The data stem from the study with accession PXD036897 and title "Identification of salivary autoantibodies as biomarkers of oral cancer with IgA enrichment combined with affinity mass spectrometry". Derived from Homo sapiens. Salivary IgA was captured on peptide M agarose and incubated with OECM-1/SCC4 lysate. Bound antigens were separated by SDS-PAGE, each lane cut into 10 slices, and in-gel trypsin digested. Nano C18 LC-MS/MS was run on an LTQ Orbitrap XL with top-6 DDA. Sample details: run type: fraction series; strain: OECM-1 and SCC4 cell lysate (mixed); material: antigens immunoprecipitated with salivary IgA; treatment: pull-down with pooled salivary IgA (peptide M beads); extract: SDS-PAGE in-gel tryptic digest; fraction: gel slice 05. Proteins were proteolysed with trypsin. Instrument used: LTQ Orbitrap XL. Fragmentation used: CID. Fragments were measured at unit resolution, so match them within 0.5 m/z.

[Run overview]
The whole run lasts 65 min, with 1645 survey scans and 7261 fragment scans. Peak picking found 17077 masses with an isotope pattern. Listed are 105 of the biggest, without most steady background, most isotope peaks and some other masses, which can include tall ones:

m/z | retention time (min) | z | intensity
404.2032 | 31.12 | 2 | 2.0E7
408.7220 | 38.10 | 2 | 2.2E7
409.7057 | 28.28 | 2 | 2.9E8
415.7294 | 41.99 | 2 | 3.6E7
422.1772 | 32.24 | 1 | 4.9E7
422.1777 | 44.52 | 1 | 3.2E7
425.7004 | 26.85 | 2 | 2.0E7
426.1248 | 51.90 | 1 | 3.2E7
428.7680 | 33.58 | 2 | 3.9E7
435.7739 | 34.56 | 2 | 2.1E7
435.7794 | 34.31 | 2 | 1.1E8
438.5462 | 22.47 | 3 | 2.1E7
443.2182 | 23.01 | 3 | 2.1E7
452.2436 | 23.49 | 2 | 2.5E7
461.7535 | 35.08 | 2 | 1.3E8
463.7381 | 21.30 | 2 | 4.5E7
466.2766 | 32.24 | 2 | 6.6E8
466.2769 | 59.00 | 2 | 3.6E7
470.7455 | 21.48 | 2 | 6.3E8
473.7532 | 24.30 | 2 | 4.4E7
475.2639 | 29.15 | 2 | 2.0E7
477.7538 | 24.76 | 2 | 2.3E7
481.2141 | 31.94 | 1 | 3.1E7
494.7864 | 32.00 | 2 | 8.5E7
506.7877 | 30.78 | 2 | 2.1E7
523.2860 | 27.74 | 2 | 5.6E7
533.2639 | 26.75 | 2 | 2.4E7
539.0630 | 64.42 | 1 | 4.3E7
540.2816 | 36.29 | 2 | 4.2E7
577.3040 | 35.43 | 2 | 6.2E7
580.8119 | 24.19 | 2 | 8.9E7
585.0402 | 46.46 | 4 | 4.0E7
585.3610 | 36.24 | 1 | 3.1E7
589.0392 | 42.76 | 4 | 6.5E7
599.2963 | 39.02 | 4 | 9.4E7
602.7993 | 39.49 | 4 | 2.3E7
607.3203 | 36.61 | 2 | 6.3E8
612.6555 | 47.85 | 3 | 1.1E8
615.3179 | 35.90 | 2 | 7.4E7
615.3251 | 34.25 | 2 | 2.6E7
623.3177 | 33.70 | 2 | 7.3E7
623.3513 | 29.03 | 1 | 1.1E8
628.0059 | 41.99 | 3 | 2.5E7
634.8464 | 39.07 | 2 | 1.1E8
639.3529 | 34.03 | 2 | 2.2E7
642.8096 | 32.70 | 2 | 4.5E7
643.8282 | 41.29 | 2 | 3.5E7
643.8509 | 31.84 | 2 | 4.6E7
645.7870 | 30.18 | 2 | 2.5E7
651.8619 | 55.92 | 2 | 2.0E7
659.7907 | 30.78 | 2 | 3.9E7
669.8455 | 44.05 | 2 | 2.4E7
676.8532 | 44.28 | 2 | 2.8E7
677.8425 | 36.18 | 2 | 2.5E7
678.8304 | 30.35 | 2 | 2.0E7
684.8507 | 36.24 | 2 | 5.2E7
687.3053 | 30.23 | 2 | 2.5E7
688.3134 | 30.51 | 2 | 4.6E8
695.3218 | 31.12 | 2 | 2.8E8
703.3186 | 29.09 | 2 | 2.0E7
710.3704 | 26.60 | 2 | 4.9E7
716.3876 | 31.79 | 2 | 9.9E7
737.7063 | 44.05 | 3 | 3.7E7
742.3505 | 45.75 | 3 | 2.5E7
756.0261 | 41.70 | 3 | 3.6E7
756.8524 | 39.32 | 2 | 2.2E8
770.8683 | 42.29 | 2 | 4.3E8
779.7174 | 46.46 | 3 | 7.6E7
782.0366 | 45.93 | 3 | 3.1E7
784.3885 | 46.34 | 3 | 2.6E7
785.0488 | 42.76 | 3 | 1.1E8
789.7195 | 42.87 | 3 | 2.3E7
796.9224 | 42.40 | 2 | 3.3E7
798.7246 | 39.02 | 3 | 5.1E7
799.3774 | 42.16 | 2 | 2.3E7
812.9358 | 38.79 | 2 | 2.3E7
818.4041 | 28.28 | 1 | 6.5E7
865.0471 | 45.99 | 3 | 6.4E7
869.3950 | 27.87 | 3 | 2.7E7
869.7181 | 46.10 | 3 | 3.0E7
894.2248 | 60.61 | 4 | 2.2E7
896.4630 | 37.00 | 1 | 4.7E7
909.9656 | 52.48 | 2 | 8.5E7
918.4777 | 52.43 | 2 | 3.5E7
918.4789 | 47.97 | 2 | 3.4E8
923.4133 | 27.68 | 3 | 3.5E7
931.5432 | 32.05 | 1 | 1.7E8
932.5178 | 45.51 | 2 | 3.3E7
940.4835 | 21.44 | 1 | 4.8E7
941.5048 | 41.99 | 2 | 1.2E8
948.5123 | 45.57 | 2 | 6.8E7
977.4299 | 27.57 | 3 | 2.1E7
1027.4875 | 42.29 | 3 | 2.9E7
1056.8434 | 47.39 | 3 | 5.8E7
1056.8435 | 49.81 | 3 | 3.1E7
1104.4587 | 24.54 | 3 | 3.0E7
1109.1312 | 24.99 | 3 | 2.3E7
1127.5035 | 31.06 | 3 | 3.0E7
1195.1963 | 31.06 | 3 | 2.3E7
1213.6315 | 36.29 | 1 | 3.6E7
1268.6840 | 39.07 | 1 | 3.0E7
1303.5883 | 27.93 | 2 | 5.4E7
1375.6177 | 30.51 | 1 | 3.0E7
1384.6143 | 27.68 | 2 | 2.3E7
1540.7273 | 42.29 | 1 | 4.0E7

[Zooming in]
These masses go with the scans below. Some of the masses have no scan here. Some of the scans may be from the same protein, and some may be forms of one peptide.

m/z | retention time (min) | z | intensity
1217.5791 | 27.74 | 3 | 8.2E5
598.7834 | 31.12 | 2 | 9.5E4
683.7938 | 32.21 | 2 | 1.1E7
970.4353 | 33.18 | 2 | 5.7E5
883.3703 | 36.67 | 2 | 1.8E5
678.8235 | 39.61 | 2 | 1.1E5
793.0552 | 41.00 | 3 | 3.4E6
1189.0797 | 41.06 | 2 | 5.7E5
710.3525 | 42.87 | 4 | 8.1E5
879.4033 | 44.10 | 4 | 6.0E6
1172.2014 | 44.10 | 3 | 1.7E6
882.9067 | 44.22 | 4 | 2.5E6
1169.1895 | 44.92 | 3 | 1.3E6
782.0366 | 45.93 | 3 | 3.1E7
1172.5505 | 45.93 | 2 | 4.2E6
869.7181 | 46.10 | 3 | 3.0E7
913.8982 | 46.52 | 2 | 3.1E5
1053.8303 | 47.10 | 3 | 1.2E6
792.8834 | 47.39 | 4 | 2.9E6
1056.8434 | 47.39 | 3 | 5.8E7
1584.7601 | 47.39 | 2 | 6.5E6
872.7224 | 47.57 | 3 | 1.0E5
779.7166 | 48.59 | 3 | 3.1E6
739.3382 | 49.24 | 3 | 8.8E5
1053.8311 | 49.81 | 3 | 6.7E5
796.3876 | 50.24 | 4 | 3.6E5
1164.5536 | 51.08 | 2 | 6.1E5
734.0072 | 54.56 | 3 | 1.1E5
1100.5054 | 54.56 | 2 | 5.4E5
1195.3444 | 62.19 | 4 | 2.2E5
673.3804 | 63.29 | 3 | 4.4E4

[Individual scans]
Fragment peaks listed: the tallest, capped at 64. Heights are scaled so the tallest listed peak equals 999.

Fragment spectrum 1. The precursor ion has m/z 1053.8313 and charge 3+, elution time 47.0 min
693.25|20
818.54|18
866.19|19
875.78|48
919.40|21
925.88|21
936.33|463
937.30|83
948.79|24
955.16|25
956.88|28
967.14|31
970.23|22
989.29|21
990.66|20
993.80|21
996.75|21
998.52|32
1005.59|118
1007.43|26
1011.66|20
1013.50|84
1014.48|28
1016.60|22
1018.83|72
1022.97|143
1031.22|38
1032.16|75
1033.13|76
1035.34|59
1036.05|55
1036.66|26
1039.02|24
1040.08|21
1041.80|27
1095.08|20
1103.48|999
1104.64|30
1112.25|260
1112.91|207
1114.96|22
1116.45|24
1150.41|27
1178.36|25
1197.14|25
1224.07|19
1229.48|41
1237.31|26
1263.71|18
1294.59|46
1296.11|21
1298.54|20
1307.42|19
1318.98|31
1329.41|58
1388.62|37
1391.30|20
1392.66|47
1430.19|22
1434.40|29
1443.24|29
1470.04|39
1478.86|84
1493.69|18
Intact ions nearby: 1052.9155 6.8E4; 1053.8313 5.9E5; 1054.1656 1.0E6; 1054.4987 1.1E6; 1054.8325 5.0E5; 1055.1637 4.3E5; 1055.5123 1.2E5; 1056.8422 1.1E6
Interpreted peaks:
m/z 936.33: y(9)
m/z 937.30: y(9) iso1
m/z 1005.59: b(19)++
m/z 1013.50: y(19)-H2O++
m/z 1022.97: y(19)++
m/z 1103.48: b(21)-H2O++
m/z 1112.25: b(21)++
m/z 1116.45: b(11)
m/z 1229.48: b(12)
m/z 1263.71: y(12)
m/z 1392.66: b(13)
m/z 1478.86: y(14) or b(28)++
m/z 1493.69: b(14)
Proposed peptide: NFPPSQDASGDLYTTSSQLTLPATQC[Trioxidation]LAGK (35%)

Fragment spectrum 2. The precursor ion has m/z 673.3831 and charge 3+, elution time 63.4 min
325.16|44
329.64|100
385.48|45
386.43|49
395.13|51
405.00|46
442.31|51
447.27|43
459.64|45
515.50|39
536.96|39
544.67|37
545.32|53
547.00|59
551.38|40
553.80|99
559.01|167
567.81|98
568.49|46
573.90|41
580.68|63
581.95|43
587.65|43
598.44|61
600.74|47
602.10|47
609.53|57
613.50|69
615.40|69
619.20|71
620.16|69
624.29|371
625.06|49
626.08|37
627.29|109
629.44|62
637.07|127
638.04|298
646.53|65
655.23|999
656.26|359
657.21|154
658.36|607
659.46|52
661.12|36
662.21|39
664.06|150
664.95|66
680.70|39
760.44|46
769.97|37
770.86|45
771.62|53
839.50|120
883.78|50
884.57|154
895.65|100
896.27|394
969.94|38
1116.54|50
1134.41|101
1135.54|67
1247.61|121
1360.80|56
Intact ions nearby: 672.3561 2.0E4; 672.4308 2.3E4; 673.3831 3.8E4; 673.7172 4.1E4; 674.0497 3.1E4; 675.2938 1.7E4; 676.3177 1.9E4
Interpreted peaks:
m/z 329.64: y(6)++
m/z 442.31: b(4)
m/z 447.27: y(4)
m/z 559.01: b(10)-H2O++
m/z 567.81: b(10)++
m/z 624.29: b(11)++
m/z 658.36: y(6)
m/z 659.46: y(6) iso1
m/z 839.50: y(15)++
m/z 884.57: y(8)
m/z 896.27: y(16)++
m/z 1134.41: b(10)
m/z 1135.54: b(10) iso1
m/z 1247.61: b(11)
m/z 1360.80: b(12)
Proposed peptide: NIITEIIHSILLPNQN[Deamidated]GK (70%) / NIITEIIHSILLPNQ[Deamidated]NGK (5%)
Same sequence; the site is what is uncertain.

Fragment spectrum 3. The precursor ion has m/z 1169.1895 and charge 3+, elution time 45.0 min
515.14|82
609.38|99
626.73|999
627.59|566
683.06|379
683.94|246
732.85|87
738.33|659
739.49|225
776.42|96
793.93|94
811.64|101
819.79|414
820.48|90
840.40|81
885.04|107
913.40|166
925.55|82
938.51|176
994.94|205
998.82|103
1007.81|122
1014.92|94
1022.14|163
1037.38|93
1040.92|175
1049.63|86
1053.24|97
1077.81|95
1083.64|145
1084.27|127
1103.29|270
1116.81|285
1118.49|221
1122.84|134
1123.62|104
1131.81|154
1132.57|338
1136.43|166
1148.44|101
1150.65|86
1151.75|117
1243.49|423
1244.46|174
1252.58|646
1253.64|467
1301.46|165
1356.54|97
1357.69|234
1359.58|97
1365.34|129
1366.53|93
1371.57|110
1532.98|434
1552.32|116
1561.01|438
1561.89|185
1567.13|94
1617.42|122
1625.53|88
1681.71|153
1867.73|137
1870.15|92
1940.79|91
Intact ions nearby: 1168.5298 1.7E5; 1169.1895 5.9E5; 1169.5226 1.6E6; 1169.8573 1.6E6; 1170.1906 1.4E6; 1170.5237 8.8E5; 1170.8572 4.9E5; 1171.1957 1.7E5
Interpreted peaks:
m/z 609.38: a(7) or y(17)+++
m/z 626.73: y(11)++
m/z 732.85: y(13)++
m/z 738.33: y(6)
m/z 739.49: y(6) iso1
m/z 776.42: y(14)++
m/z 819.79: y(15)++
m/z 885.04: b(16)++
m/z 913.40: y(17)++
m/z 925.55: b(17)-H2O++
m/z 938.51: y(8)
m/z 994.94: y(18)++
m/z 1037.38: b(10)
m/z 1040.92: y(28)+++
m/z 1083.64: y(29)+++
m/z 1103.29: y(20)++
m/z 1116.81: y(30)+++
m/z 1118.49: b(21)-H2O++
m/z 1132.57: b(11)-H2O
m/z 1150.65: b(11)
m/z 1252.58: y(11)
m/z 1253.64: y(11) iso1
m/z 1301.46: b(12)
m/z 1561.01: y(28)++
m/z 1681.71: b(15)
m/z 1867.73: b(17)
Proposed peptide: SAVQGPPERDLC[Trioxidation]GC[Carbamidomethyl]YSVSSVLPGC[Carbamidomethyl]AEPWNHGK (40%)

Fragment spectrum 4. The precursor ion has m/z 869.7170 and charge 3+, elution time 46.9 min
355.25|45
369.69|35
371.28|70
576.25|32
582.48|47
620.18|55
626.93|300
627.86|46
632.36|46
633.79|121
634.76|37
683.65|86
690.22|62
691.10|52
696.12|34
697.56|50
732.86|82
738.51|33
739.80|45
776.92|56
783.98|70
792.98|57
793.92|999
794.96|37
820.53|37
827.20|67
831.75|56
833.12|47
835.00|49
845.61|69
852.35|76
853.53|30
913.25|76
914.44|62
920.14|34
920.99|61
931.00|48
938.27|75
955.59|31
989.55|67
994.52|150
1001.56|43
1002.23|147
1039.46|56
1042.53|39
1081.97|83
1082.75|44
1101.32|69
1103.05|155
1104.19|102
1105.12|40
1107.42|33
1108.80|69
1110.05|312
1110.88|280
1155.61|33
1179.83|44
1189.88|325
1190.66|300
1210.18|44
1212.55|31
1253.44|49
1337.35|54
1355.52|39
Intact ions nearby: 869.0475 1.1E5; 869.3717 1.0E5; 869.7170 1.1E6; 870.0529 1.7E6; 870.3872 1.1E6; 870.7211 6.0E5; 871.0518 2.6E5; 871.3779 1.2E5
Interpreted peaks:
m/z 633.79: y(11)++
m/z 738.51: y(6)
m/z 793.92: y(21)+++
m/z 920.14: y(17)++
m/z 1001.56: y(18)++
m/z 1042.53: b(9)
m/z 1081.97: y(19)++
m/z 1110.05: y(20)++
m/z 1189.88: y(21)++
Proposed peptide: DLC[Carbamidomethyl]GC[Carbamidomethyl]YSVSSVLPGC[Propionamide]AEPWNHGK (65%)

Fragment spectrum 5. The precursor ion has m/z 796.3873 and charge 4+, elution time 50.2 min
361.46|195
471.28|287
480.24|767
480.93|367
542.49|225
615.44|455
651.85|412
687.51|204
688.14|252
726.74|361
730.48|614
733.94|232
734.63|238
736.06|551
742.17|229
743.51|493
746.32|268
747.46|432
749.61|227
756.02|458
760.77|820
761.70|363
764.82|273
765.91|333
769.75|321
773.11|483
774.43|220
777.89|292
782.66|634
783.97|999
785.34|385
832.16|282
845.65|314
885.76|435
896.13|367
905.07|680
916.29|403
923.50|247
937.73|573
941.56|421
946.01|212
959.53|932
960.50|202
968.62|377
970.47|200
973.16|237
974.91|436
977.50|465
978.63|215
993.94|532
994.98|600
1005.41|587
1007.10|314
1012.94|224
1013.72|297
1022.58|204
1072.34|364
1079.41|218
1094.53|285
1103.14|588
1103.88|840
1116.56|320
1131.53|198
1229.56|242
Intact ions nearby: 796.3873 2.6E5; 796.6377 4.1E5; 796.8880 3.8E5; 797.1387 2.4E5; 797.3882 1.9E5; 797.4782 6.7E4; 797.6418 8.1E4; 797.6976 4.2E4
Interpreted peaks:
m/z 774.43: y(7)-NH3
m/z 845.65: y(16)++
m/z 896.13: y(17)++
m/z 959.53: y(9)
m/z 960.50: y(9) iso1
m/z 977.50: y(18)++
m/z 1005.41: b(19)++
m/z 1072.34: y(10)
m/z 1116.56: b(11)
m/z 1229.56: b(12)
Proposed peptide: NFPPSQDASGDLYTTSSQLTLPATQC[Propionamide]LAGK (35%)

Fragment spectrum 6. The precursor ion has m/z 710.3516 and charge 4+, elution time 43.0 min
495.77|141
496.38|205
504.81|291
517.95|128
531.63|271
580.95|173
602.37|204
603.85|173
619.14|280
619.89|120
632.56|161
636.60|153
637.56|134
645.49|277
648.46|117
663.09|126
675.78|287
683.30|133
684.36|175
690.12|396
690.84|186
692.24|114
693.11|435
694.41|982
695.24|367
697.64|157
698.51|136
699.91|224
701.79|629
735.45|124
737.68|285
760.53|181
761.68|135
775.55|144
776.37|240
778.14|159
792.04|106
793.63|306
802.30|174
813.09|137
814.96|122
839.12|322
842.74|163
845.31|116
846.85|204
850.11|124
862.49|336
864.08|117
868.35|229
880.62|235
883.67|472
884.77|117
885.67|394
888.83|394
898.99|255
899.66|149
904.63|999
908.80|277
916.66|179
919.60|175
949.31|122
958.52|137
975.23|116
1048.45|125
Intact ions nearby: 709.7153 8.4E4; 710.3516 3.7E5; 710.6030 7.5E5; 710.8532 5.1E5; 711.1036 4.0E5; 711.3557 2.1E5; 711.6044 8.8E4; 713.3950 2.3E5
Interpreted peaks:
m/z 683.30: b(12)++
m/z 701.79: y(12)++
m/z 737.68: y(13)++
m/z 760.53: y(6)
m/z 775.55: b(14)++
m/z 880.62: b(16)++
m/z 888.83: b(24)+++
m/z 898.99: y(16)++
Proposed peptide: KGDTFSC[Carbamidomethyl]M[Oxidation]VGHEALPLAFTQKTIDR (99%)

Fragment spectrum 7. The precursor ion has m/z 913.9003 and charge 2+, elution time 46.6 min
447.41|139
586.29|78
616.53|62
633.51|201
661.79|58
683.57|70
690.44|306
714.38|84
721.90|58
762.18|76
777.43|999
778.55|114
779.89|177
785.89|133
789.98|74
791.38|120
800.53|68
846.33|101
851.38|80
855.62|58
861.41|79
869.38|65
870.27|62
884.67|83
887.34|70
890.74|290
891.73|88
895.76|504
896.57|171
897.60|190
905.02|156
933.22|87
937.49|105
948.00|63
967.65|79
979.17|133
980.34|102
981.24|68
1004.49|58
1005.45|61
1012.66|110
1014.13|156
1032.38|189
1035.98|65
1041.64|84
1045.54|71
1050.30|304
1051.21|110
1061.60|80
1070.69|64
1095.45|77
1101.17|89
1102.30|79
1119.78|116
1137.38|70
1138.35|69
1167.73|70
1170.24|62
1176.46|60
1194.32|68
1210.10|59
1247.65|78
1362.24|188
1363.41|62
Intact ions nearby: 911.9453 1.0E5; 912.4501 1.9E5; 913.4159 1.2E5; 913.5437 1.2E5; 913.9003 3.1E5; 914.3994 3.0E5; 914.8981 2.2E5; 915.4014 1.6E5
Interpreted peaks: none
Proposed peptide: no peptide assigned

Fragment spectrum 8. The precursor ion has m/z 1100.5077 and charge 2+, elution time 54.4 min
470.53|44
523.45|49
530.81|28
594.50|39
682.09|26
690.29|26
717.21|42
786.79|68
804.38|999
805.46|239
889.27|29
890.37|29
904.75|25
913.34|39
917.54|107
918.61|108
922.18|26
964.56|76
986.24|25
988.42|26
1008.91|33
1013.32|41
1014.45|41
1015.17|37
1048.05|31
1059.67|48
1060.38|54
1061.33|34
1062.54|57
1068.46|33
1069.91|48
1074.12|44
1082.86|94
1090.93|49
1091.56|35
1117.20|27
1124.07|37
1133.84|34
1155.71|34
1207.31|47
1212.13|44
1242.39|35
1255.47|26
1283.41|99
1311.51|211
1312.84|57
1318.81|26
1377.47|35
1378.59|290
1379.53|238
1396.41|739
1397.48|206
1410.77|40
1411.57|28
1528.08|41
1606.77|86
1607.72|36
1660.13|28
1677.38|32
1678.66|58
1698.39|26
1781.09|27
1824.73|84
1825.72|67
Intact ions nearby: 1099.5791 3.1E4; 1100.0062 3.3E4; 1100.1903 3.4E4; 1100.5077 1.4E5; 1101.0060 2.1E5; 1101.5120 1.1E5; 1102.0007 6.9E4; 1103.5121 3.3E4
Interpreted peaks:
m/z 690.29: y(6)-NH3
m/z 804.38: y(7)
m/z 805.46: y(7) iso1
m/z 889.27: b(8)
m/z 917.54: y(8)
m/z 988.42: y(9)
m/z 1014.45: y(18)++
m/z 1091.56: precursor-H2O++
m/z 1255.47: a(12)
m/z 1283.41: b(12)
m/z 1311.51: y(12)
m/z 1378.59: b(13)-H2O
m/z 1379.53: b(13)-H2O iso1
m/z 1396.41: b(13)
m/z 1397.48: b(13) iso1
m/z 1410.77: y(13)
m/z 1606.77: b(15)
m/z 1607.72: b(15) iso1
m/z 1824.73: b(17)
m/z 1825.72: b(17) iso1
Proposed peptide: GDTFSC[Trioxidation]MVGHEALPLAFTQK (85%)

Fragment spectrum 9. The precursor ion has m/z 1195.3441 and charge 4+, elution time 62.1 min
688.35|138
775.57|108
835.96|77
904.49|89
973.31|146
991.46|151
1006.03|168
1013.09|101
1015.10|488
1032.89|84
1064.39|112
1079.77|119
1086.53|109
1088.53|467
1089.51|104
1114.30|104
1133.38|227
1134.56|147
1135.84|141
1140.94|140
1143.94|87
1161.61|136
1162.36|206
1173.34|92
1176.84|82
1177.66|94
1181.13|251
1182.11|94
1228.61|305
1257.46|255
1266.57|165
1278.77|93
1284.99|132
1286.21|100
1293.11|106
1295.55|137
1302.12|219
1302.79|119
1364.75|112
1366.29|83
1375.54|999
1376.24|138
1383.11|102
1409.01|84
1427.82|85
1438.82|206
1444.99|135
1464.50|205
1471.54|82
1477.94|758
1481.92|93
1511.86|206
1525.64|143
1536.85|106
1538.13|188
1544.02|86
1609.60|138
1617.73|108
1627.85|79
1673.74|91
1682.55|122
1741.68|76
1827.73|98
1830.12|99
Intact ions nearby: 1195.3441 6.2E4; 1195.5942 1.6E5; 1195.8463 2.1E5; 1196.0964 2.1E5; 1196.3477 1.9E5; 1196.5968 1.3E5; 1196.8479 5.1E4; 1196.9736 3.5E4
Interpreted peaks:
m/z 688.35: y(7)
m/z 904.49: y(9) or b(8)
m/z 973.31: y(10)-H2O
m/z 991.46: y(10)
m/z 1015.10: y(19)++
m/z 1088.53: y(20)++
m/z 1133.38: b(10)
m/z 1134.56: b(10) iso1
m/z 1177.66: y(11)
m/z 1228.61: b(23)++
m/z 1278.77: y(12)
m/z 1293.11: b(24)-H2O++
m/z 1302.12: b(24)++
m/z 1375.54: b(25)++
m/z 1464.50: y(14)
m/z 1741.68: b(32)-H2O++
m/z 1827.73: b(17)
Proposed peptide: VFPLSLC[Carbamidomethyl]STQPDGNVVIAC[Carbamidomethyl]LVQGFFPQEPLSVTWSESGQGVTAR (90%)

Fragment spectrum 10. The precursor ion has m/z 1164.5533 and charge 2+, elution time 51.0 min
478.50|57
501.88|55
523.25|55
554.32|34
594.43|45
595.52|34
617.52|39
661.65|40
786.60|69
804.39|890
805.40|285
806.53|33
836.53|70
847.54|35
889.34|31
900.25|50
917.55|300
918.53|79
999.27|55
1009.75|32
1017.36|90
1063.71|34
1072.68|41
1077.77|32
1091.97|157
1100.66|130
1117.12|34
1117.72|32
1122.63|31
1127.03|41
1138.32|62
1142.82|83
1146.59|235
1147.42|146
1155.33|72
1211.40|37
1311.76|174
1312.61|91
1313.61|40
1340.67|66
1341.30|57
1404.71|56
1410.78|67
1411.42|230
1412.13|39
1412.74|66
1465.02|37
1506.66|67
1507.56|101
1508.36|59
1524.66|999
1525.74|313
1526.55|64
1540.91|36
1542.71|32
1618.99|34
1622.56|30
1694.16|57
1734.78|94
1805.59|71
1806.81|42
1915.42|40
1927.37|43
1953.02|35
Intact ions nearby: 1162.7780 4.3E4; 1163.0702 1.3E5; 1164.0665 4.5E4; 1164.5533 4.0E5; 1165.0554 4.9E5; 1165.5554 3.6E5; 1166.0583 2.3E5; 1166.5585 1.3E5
Compared with scan 8, this peptide measures about 128.09 Da heavier. The peaks in common include scan 8's y(7), y(8), y(12) and y(13). Shifted by that mass: scan 8's b(8) to 1017.36 (b(9) here), b(12) to 1411.42 (b(13) here), b(13) to 1524.66 (b(14) here), b(15) to 1734.78 (b(16) here), b(17) to 1953.02 (b(18) here).
Interpreted peaks:
m/z 523.25: y(4)
m/z 594.43: y(5)
m/z 804.39: y(7)
m/z 805.40: y(7) iso1
m/z 900.25: b(8)-H2O
m/z 917.55: y(8)
m/z 918.53: y(8) iso1
m/z 999.27: b(9)-H2O
m/z 1017.36: b(9)
m/z 1100.66: y(20)++ or y(10)-NH3
m/z 1117.72: y(10)
m/z 1211.40: b(11)
m/z 1311.76: y(12)
m/z 1312.61: y(12) iso1
m/z 1340.67: b(12)
m/z 1410.78: y(13)
m/z 1411.42: b(13)
m/z 1506.66: b(14)-H2O
m/z 1507.56: b(14)-NH3
m/z 1524.66: b(14)
m/z 1525.74: b(14) iso1
m/z 1734.78: b(16)
m/z 1953.02: b(18)
Proposed peptide: KGDTFSC[Trioxidation]MVGHEALPLAFTQK (80%)

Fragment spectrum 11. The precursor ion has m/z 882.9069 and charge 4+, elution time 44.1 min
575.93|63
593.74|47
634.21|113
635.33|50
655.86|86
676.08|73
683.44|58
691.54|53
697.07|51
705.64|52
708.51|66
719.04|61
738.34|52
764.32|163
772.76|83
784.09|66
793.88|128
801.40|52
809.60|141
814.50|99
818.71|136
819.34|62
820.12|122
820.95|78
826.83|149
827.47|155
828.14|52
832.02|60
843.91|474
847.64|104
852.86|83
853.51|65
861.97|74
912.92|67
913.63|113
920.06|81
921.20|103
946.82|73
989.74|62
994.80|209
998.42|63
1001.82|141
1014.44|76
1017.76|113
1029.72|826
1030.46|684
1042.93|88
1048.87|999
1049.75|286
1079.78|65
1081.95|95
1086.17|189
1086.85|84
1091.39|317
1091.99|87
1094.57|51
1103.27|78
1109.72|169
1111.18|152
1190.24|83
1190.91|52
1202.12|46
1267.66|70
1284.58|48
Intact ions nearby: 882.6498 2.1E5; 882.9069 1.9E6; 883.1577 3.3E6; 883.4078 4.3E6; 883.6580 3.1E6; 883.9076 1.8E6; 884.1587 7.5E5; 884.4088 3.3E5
Interpreted peaks:
m/z 575.93: b(11)++
m/z 655.86: b(12)++
m/z 738.34: y(6)
m/z 793.88: y(21)+++
m/z 820.12: y(15)++
m/z 852.86: b(15)++
m/z 912.92: y(17)++
m/z 989.74: b(18)++
m/z 994.80: y(18)++
m/z 1029.72: y(27)+++
m/z 1048.87: y(28)+++
m/z 1081.95: y(19)++
m/z 1091.39: y(29)+++
m/z 1190.24: y(21)++
Proposed peptide: SAVQGPPERDLC[Carbamidomethyl]GC[Propionamide]YSVSSVLPGC[Carbamidomethyl]AEPWNHGK (35%)

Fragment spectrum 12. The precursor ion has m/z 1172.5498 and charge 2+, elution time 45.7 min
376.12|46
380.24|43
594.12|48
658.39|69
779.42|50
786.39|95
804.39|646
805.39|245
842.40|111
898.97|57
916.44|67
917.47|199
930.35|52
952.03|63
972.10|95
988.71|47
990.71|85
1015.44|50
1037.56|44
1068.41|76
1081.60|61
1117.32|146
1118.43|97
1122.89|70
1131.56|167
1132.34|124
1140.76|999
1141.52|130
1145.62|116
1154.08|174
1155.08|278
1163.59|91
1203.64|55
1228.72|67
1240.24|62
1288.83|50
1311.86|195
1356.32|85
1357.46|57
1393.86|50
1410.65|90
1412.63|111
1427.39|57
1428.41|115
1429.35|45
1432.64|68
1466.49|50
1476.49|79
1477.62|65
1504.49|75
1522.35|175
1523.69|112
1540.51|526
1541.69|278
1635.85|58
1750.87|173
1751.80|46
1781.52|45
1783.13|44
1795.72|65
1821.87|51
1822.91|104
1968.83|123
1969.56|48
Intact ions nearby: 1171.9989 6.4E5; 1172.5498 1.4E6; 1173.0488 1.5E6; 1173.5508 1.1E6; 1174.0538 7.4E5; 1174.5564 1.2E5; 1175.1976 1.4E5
Compared with scan 8, this peptide measures about 144.08 Da heavier. The peaks in common include that scan's y(7), y(8), y(9), y(12) and y(13). Shifted by that mass: that scan's b(12) to 1427.39 (b(13) here), b(13) to 1540.51 (b(14) here), b(15) to 1750.87 (b(16) here), b(17) to 1968.83 (b(18) here).
Interpreted peaks:
m/z 376.12: y(3)
m/z 594.12: y(5)
m/z 779.42: y(14)++
m/z 786.39: y(7)-H2O
m/z 804.39: y(7)
m/z 805.39: y(7) iso1
m/z 916.44: b(8)-H2O
m/z 917.47: y(8)
m/z 972.10: y(17)++
m/z 988.71: y(9)
m/z 1015.44: b(9)-H2O
m/z 1117.32: y(10)
m/z 1118.43: y(10) iso1
m/z 1163.59: precursor-H2O++
m/z 1311.86: y(12)
m/z 1356.32: b(12)
m/z 1357.46: b(12) iso1
m/z 1393.86: y(13)-NH3
m/z 1410.65: y(13)
m/z 1427.39: b(13)
m/z 1523.69: b(14)-NH3
m/z 1540.51: b(14)
m/z 1541.69: b(14) iso1
m/z 1750.87: b(16)
m/z 1751.80: b(16) iso1
m/z 1795.72: y(16)
m/z 1821.87: b(17)
m/z 1968.83: b(18)
Proposed peptide: KGDTFSC[Trioxidation]M[Oxidation]VGHEALPLAFTQK (85%)

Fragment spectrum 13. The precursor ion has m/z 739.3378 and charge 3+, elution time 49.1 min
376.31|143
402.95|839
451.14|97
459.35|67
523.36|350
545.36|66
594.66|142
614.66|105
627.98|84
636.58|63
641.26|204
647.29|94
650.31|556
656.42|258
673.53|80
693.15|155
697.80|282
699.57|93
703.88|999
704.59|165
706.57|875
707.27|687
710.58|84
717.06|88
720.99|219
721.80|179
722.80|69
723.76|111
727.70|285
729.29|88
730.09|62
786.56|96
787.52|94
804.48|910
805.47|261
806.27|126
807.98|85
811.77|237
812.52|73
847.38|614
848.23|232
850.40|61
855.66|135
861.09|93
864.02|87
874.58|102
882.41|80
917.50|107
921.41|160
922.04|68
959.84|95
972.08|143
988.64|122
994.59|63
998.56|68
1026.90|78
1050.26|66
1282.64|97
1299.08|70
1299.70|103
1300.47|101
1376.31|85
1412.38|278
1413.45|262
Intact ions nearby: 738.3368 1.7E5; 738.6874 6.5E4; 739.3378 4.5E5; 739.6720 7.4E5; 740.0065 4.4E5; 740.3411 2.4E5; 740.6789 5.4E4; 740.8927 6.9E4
Compared with scan 8, the neutral mass is about 15.99 Da heavier. Shared peaks include that scan's y(7), y(8) and y(9). Moved by the same mass: that scan's b(13) to 1412.38.
Interpreted peaks:
m/z 376.31: y(3)
m/z 402.95: y(7)++
m/z 459.35: y(8)++
m/z 523.36: y(4)
m/z 614.66: b(11)++
m/z 627.98: y(11)++
m/z 641.26: b(6)-H2O or b(12)-H2O++
m/z 650.31: b(12)++
m/z 656.42: y(12)++
m/z 707.27: y(6) or b(13)++
m/z 786.56: y(7)-H2O
m/z 804.48: y(7)
m/z 805.47: y(7) iso1
m/z 811.77: b(15)++
m/z 847.38: b(16)++
m/z 917.50: y(8)
m/z 988.64: y(9)
m/z 1412.38: b(13)
m/z 1413.45: b(13) iso1
Proposed peptide: GDTFSC[Trioxidation]M[Oxidation]VGHEALPLAFTQK (55%)

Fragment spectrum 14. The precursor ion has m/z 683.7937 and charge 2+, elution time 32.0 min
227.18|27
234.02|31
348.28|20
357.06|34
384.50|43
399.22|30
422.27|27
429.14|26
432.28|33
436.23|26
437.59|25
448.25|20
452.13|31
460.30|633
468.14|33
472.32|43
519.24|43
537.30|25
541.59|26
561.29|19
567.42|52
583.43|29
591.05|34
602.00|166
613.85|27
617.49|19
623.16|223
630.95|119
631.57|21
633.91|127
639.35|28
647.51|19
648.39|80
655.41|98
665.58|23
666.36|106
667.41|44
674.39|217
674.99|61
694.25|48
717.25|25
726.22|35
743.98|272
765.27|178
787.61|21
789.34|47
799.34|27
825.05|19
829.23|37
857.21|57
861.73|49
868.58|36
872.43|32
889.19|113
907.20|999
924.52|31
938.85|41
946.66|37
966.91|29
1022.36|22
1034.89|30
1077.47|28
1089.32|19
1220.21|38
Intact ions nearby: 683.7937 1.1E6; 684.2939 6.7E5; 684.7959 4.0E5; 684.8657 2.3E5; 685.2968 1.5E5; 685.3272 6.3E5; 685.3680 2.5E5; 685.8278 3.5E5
Interpreted peaks:
m/z 234.02: y(2)
m/z 460.30: y(4)
m/z 602.00: b(5)
m/z 623.16: y(5)
m/z 674.39: precursor-H2O++
m/z 694.25: y(6)
m/z 726.22: b(7)-H2O
m/z 743.98: b(7)
m/z 765.27: y(7)
m/z 889.19: b(8)-H2O
m/z 907.20: b(8)
m/z 1220.21: b(11)
Proposed peptide: TFTC[Trioxidation]TAAYPESK (80%)

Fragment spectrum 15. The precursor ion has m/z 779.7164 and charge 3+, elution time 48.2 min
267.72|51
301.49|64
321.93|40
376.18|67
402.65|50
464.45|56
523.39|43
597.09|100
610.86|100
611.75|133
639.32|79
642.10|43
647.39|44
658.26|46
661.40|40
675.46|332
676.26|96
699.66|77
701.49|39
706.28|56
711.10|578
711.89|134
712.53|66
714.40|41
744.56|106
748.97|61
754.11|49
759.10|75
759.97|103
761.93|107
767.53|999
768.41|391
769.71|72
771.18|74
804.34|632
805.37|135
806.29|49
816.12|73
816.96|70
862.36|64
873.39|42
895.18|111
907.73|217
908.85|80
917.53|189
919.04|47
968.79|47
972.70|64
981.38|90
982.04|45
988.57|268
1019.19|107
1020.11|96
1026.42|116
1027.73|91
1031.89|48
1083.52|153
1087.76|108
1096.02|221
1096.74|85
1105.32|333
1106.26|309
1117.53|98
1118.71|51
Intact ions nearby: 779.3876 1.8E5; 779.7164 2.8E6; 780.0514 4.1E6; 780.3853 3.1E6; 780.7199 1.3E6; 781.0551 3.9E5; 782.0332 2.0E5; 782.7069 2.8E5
Against scan 12, the neutral mass is about 6.96 Da lighter. Recurring here: that scan's y(3), y(7), y(8), y(9) and y(10).
Interpreted peaks:
m/z 376.18: y(3)
m/z 523.39: y(4)
m/z 597.09: y(16)+++
m/z 610.86: b(11)++
m/z 675.46: b(12)++
m/z 711.10: b(13)++
m/z 767.53: b(14)++
m/z 804.34: y(7)
m/z 805.37: y(7) iso1
m/z 895.18: y(16)++
m/z 907.73: b(17)++
m/z 917.53: y(8)
m/z 981.38: b(18)++
m/z 988.57: y(9)
m/z 1019.19: y(18)++
m/z 1026.42: b(9)
m/z 1031.89: b(19)++
m/z 1083.52: b(10)
m/z 1096.02: b(20)++ or y(20)-H2O++
m/z 1105.32: y(20)++
m/z 1117.53: y(10)
m/z 1118.71: y(10) iso1
Proposed peptide: KGDTFSC[Carbamidomethyl]MVGHEALPLAFTQK (99%)

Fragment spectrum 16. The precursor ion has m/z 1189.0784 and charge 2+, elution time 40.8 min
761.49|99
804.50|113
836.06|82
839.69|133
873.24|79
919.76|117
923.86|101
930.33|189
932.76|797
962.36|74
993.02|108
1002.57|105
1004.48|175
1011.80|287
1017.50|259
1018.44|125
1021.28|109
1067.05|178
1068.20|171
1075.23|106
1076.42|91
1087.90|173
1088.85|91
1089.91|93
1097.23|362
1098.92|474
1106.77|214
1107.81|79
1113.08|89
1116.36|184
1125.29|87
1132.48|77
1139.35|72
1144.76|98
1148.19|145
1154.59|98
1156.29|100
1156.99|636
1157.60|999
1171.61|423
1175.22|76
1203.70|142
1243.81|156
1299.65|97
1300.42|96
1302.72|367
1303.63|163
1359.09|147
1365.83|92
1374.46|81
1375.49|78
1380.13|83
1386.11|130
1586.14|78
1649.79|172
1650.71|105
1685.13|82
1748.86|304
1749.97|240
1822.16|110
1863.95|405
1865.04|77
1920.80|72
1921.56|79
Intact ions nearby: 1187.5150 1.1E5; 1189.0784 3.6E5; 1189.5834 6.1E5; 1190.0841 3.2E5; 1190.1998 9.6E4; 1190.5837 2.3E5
Interpreted peaks:
m/z 804.50: b(8)
m/z 932.76: b(18)++
m/z 1004.48: y(18)++
m/z 1017.50: b(10)
m/z 1018.44: b(10) iso1
m/z 1075.23: y(9)
m/z 1076.42: y(9) iso1
m/z 1097.23: y(20)++
m/z 1132.48: y(21)++
m/z 1203.70: b(12)
m/z 1302.72: b(13)
m/z 1303.63: b(13) iso1
m/z 1649.79: b(16)
m/z 1650.71: b(16) iso1
m/z 1748.86: b(17)
m/z 1749.97: b(17) iso1
m/z 1863.95: b(18)
m/z 1865.04: b(18) iso1
m/z 1920.80: b(19)
Proposed peptide: LAGKPTHVNVSVVM[Oxidation]AEVDGTC[Propionamide]Y (90%)

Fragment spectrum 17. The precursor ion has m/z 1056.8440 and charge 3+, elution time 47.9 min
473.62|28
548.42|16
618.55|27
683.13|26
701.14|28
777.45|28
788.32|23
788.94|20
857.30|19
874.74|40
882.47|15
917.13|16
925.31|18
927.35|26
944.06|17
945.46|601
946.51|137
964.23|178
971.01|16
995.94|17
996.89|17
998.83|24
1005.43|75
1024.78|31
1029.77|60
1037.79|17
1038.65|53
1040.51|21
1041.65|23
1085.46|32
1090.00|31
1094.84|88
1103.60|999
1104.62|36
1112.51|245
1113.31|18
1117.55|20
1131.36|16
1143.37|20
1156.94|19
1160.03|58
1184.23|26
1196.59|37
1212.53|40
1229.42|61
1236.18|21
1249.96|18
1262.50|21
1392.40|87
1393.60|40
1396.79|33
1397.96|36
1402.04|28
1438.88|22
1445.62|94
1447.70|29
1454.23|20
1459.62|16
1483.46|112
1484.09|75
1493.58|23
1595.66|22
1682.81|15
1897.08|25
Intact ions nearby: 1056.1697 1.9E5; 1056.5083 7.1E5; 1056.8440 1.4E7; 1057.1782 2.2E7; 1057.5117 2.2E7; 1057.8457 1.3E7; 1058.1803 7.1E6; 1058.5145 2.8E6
Interpreted peaks:
m/z 777.45: y(7)
m/z 788.94: b(15)-H2O++
m/z 857.30: b(8)
m/z 945.46: y(9)
m/z 946.51: y(9) iso1
m/z 1005.43: b(19)++
m/z 1040.51: y(10)-H2O
m/z 1103.60: b(21)-H2O++
m/z 1112.51: b(21)++
m/z 1196.59: b(23)++
m/z 1212.53: b(12)-NH3
m/z 1229.42: b(12)
m/z 1392.40: b(13)
m/z 1393.60: b(13) iso1
m/z 1396.79: y(27)-H2O++
m/z 1445.62: y(28)-NH3++ or y(28)-H2O++
m/z 1447.70: b(27)++
m/z 1454.23: y(28)++
m/z 1483.46: b(28)++
m/z 1493.58: b(14)
Proposed peptide: NFPPSQDASGDLYTTSSQLTLPATQC[Carbamidomethyl]LAGK (90%)

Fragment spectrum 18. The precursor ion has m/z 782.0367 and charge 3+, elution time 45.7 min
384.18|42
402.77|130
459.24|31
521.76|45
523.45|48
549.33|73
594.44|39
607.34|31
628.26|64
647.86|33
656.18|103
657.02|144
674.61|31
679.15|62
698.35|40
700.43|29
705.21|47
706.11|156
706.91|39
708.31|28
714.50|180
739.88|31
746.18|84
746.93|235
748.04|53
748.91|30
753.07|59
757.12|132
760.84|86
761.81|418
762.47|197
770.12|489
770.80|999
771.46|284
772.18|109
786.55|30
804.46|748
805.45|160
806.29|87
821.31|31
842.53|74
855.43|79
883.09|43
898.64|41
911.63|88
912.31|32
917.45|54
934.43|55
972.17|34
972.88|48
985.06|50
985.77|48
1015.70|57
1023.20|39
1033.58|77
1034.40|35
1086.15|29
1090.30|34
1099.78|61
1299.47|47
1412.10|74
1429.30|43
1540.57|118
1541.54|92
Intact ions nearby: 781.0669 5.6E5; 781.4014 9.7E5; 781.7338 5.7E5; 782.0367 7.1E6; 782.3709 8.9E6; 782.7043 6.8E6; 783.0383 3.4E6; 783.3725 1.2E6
The same neutral mass as scan 12, at another charge and at about the same time. Shared peaks include that scan's b(14), y(5), y(7), y(8) and y(17)++.
Interpreted peaks:
m/z 384.18: b(4)-H2O
m/z 402.77: y(7)++
m/z 523.45: y(4)
m/z 549.33: b(5)
m/z 594.44: y(5)
m/z 656.18: y(12)++
m/z 706.11: y(13)++
m/z 714.50: b(13)++
m/z 761.81: b(14)-H2O++
m/z 770.80: b(14)++
m/z 786.55: y(7)-H2O
m/z 804.46: y(7)
m/z 805.45: y(7) iso1
m/z 898.64: y(16)++
m/z 911.63: b(17)++
m/z 917.45: y(8)
m/z 934.43: b(8)
m/z 972.17: y(17)++
m/z 985.06: b(18)++
m/z 1033.58: b(9)
m/z 1034.40: b(9) iso1
m/z 1090.30: b(10)
m/z 1540.57: b(14)
m/z 1541.54: b(14) iso1
Proposed peptide: KGDTFSC[Trioxidation]M[Oxidation]VGHEALPLAFTQK (85%)

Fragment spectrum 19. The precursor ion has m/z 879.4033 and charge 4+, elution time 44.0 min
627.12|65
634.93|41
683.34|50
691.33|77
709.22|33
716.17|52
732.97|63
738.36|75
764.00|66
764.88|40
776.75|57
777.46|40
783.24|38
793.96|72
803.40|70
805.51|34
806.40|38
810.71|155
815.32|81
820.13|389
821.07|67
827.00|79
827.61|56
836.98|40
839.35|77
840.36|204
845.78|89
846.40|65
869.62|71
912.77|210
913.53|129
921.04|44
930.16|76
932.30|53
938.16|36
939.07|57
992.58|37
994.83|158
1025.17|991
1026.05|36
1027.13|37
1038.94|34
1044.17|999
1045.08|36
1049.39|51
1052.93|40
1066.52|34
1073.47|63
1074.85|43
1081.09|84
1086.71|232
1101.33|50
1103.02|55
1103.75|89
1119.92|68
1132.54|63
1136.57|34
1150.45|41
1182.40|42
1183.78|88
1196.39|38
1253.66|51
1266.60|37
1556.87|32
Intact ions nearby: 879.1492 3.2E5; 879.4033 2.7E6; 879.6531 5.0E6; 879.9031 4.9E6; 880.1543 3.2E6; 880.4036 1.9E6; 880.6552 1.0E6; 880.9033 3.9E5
Interpreted peaks:
m/z 738.36: y(6)
m/z 820.13: y(15)++
m/z 845.78: b(15)++
m/z 869.62: y(16)++
m/z 912.77: y(17)++
m/z 939.07: b(17)++
m/z 994.83: y(18)++
m/z 1025.17: y(27)+++
m/z 1044.17: y(28)+++
m/z 1086.71: y(29)+++
m/z 1103.02: y(20)++
m/z 1150.45: b(11)
Proposed peptide: SAVQGPPERDLC[Carbamidomethyl]GC[Carbamidomethyl]YSVSSVLPGC[Carbamidomethyl]AEPWNHGK (99%)

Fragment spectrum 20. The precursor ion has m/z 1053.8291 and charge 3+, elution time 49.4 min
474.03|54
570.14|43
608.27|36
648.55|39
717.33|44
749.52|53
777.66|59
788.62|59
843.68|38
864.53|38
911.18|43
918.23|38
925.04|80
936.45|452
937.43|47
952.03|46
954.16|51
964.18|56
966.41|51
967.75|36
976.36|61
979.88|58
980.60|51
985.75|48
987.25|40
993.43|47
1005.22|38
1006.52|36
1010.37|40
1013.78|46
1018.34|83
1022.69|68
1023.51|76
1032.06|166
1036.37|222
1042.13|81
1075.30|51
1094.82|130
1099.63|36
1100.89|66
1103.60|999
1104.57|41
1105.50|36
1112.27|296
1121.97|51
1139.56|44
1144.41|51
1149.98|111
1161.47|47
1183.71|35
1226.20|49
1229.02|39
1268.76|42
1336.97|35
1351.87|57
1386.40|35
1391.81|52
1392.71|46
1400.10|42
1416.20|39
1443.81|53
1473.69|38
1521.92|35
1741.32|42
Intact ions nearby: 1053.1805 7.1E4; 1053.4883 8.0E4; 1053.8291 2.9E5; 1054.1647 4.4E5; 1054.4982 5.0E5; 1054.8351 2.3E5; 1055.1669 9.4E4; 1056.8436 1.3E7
Interpreted peaks:
m/z 936.45: y(9)
m/z 937.43: y(9) iso1
m/z 1022.69: y(19)++
m/z 1103.60: b(21)-H2O++
m/z 1112.27: b(21)++
m/z 1391.81: y(13)
Proposed peptide: NFPPSQDASGDLYTTSSQLTLPATQC[Trioxidation]LAGK (30%)

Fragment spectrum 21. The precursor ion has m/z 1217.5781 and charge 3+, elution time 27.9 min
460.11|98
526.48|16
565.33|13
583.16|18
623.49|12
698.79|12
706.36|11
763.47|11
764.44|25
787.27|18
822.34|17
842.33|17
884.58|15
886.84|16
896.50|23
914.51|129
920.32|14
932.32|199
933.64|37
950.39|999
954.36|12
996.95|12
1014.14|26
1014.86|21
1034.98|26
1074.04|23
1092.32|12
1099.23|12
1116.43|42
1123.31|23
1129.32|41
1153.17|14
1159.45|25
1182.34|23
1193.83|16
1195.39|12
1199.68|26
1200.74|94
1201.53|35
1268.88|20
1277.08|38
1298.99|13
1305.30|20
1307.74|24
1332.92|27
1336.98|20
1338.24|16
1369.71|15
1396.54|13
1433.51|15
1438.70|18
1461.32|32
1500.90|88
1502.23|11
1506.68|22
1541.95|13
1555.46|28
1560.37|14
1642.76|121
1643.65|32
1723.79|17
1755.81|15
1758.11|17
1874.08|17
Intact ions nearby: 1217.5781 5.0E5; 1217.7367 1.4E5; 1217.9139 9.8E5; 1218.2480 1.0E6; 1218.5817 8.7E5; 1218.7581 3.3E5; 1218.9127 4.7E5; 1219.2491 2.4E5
Interpreted peaks:
m/z 896.50: b(15)++
m/z 1268.88: b(21)++
m/z 1500.90: y(12)
Proposed peptide: EFQEEM[Oxidation]AALKENLLEDDKEPC[Carbamidomethyl]C[Carbamidomethyl]LPQWSVPK at M+1 (35%) / MTNFSFGGVYQEC[Carbamidomethyl]TQLSGNRDVLLC[Carbamidomethyl]QKLEQK (5%)
The evidence is split between these peptides.

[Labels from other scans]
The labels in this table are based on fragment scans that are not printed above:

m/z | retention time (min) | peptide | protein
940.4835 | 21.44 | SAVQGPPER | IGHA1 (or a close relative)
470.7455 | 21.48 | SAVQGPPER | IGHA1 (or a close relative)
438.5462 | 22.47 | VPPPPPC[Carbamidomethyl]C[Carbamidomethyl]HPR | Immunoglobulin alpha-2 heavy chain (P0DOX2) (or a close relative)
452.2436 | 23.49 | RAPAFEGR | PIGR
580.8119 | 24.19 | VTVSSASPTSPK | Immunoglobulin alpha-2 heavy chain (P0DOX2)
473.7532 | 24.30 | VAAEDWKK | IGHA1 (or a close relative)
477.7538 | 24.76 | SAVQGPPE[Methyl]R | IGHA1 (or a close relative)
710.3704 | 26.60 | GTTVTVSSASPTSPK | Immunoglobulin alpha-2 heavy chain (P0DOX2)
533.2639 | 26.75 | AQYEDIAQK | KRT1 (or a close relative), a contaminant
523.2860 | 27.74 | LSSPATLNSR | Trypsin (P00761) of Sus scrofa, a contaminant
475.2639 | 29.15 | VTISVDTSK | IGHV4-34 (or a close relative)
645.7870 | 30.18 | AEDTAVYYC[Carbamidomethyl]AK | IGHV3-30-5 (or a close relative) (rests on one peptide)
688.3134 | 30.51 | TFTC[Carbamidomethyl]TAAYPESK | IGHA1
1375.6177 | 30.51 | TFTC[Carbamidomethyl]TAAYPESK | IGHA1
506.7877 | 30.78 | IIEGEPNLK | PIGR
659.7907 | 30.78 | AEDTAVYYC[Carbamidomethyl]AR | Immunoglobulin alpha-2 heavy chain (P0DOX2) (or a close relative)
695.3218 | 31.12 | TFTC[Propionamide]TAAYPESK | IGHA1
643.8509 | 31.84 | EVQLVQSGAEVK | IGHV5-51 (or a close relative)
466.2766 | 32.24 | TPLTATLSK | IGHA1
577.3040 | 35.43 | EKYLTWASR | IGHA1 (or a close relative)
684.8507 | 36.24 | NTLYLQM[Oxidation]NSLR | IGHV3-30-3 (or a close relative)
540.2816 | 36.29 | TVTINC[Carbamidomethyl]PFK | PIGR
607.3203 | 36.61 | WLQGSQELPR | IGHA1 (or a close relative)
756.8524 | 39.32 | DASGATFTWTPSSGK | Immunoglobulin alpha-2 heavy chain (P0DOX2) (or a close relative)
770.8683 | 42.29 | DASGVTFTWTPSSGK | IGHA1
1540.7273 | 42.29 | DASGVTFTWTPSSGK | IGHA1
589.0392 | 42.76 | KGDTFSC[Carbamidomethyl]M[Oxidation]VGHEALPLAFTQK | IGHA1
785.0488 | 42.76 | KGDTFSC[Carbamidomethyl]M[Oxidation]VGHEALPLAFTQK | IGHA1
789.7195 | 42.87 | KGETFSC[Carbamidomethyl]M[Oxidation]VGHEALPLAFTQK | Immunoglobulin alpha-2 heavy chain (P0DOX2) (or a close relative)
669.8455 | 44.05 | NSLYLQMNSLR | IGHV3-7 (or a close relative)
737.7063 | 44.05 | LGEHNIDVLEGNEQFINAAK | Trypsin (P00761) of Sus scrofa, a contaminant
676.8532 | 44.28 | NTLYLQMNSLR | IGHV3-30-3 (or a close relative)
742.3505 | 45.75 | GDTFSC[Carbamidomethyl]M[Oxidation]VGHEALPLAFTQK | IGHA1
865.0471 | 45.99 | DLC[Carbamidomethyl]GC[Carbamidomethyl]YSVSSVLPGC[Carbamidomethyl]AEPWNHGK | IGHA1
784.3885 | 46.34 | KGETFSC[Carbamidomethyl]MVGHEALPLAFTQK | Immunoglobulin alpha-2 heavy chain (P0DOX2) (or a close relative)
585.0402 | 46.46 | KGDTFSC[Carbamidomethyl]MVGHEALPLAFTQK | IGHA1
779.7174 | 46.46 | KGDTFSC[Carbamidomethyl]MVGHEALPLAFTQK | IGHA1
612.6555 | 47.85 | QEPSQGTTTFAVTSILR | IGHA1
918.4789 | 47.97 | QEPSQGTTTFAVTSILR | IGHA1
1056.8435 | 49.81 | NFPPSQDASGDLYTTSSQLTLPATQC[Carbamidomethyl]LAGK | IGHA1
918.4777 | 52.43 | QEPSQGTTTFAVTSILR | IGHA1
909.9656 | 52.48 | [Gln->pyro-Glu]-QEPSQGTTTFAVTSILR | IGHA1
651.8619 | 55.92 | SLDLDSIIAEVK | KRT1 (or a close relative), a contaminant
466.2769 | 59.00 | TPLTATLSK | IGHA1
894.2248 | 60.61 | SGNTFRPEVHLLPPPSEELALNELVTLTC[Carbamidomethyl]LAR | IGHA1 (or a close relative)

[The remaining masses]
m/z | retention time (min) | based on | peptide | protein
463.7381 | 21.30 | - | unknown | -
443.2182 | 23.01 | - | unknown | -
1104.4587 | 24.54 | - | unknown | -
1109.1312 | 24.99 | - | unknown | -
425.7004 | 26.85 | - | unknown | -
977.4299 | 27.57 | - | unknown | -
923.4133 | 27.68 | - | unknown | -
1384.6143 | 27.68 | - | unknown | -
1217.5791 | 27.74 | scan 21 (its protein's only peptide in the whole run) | EFQEEM[Oxidation]AALKENLLEDDKEPC[Carbamidomethyl]C[Carbamidomethyl]LPQWSVPK at M+1 (only a guess) | PMFBP1, if the peptide is right (rests on one peptide)
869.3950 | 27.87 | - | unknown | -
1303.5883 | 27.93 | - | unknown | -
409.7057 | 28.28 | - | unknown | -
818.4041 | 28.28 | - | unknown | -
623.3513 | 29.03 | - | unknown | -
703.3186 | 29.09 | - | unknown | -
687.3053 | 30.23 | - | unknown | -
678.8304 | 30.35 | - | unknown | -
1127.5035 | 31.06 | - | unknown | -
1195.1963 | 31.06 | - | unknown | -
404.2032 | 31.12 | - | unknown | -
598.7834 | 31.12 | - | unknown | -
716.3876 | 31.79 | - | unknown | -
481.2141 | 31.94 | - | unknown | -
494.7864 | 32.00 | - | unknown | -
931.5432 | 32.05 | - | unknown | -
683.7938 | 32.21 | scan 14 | TFTC[Trioxidation]TAAYPESK (uncertain) | IGHA1, if the peptide is right
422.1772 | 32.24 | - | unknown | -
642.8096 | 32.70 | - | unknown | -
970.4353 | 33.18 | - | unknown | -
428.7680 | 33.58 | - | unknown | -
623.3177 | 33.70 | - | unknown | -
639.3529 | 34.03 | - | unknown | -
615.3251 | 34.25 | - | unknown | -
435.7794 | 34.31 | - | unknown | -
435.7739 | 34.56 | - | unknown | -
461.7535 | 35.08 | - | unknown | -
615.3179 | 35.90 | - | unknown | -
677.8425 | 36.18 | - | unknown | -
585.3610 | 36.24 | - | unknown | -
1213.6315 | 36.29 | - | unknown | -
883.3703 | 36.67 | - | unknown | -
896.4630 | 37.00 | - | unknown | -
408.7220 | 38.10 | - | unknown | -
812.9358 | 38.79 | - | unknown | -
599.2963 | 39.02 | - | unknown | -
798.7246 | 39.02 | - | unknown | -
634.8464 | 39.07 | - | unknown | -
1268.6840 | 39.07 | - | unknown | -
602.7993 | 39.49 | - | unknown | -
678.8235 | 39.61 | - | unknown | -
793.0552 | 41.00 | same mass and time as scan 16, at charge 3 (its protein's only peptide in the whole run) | LAGKPTHVNVSVVM[Oxidation]AEVDGTC[Propionamide]Y | IGHA1 (rests on one peptide)
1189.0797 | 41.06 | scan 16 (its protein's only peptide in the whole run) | LAGKPTHVNVSVVM[Oxidation]AEVDGTC[Propionamide]Y | IGHA1 (rests on one peptide)
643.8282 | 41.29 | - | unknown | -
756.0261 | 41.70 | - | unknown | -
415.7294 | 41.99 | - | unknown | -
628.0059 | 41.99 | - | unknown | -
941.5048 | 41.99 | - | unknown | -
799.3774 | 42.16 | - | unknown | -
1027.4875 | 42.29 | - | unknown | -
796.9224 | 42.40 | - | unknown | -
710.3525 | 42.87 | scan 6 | KGDTFSC[Carbamidomethyl]M[Oxidation]VGHEALPLAFTQKTIDR | IGHA1
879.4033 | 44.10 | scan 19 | SAVQGPPERDLC[Carbamidomethyl]GC[Carbamidomethyl]YSVSSVLPGC[Carbamidomethyl]AEPWNHGK | IGHA1
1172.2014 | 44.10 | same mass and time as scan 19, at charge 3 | SAVQGPPERDLC[Carbamidomethyl]GC[Carbamidomethyl]YSVSSVLPGC[Carbamidomethyl]AEPWNHGK | IGHA1
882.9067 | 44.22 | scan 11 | SAVQGPPERDLC[Carbamidomethyl]GC[Propionamide]YSVSSVLPGC[Carbamidomethyl]AEPWNHGK (only a guess) | IGHA1, if the peptide is right
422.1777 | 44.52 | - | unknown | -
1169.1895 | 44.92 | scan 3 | SAVQGPPERDLC[Trioxidation]GC[Carbamidomethyl]YSVSSVLPGC[Carbamidomethyl]AEPWNHGK (only a guess) | IGHA1, if the peptide is right
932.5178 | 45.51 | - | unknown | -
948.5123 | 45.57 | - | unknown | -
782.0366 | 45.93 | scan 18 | KGDTFSC[Trioxidation]M[Oxidation]VGHEALPLAFTQK | IGHA1
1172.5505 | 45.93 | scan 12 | KGDTFSC[Trioxidation]M[Oxidation]VGHEALPLAFTQK | IGHA1
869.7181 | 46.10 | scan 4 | DLC[Carbamidomethyl]GC[Carbamidomethyl]YSVSSVLPGC[Propionamide]AEPWNHGK (uncertain) | IGHA1, if the peptide is right
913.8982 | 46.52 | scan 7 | unknown | -
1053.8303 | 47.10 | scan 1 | NFPPSQDASGDLYTTSSQLTLPATQC[Trioxidation]LAGK (only a guess) | IGHA1, if the peptide is right
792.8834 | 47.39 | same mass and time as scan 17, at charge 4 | NFPPSQDASGDLYTTSSQLTLPATQC[Carbamidomethyl]LAGK | IGHA1
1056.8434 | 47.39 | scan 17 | NFPPSQDASGDLYTTSSQLTLPATQC[Carbamidomethyl]LAGK | IGHA1
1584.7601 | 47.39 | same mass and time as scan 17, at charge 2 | NFPPSQDASGDLYTTSSQLTLPATQC[Carbamidomethyl]LAGK | IGHA1
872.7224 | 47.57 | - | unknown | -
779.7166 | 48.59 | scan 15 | KGDTFSC[Carbamidomethyl]MVGHEALPLAFTQK | IGHA1
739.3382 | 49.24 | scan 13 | GDTFSC[Trioxidation]M[Oxidation]VGHEALPLAFTQK (uncertain) | IGHA1, if the peptide is right
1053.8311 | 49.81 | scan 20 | NFPPSQDASGDLYTTSSQLTLPATQC[Trioxidation]LAGK (only a guess) | IGHA1, if the peptide is right
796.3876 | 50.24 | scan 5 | NFPPSQDASGDLYTTSSQLTLPATQC[Propionamide]LAGK (only a guess) | IGHA1, if the peptide is right
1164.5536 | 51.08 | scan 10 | KGDTFSC[Trioxidation]MVGHEALPLAFTQK (uncertain) | IGHA1, if the peptide is right
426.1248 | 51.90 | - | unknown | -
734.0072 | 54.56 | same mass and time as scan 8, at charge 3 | GDTFSC[Trioxidation]MVGHEALPLAFTQK | IGHA1
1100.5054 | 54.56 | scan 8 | GDTFSC[Trioxidation]MVGHEALPLAFTQK | IGHA1
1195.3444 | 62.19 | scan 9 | VFPLSLC[Carbamidomethyl]STQPDGNVVIAC[Carbamidomethyl]LVQGFFPQEPLSVTWSESGQGVTAR | -
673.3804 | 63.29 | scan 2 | NIITEIIHSILLPNQN[Deamidated]GK (uncertain) | BPIFB1, if the peptide is right
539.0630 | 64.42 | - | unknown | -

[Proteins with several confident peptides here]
- Scans 6, 8, 12, 15, 17, 18 and 19: 5 peptides of Immunoglobulin heavy constant alpha 1 (IGHA1, P01876). These scans cover residues 52-81, 169-200 and 307-331 of its 398 residues. Scans 1, 3, 4, 5, 10, 11, 13, 14 and 20 may belong here too.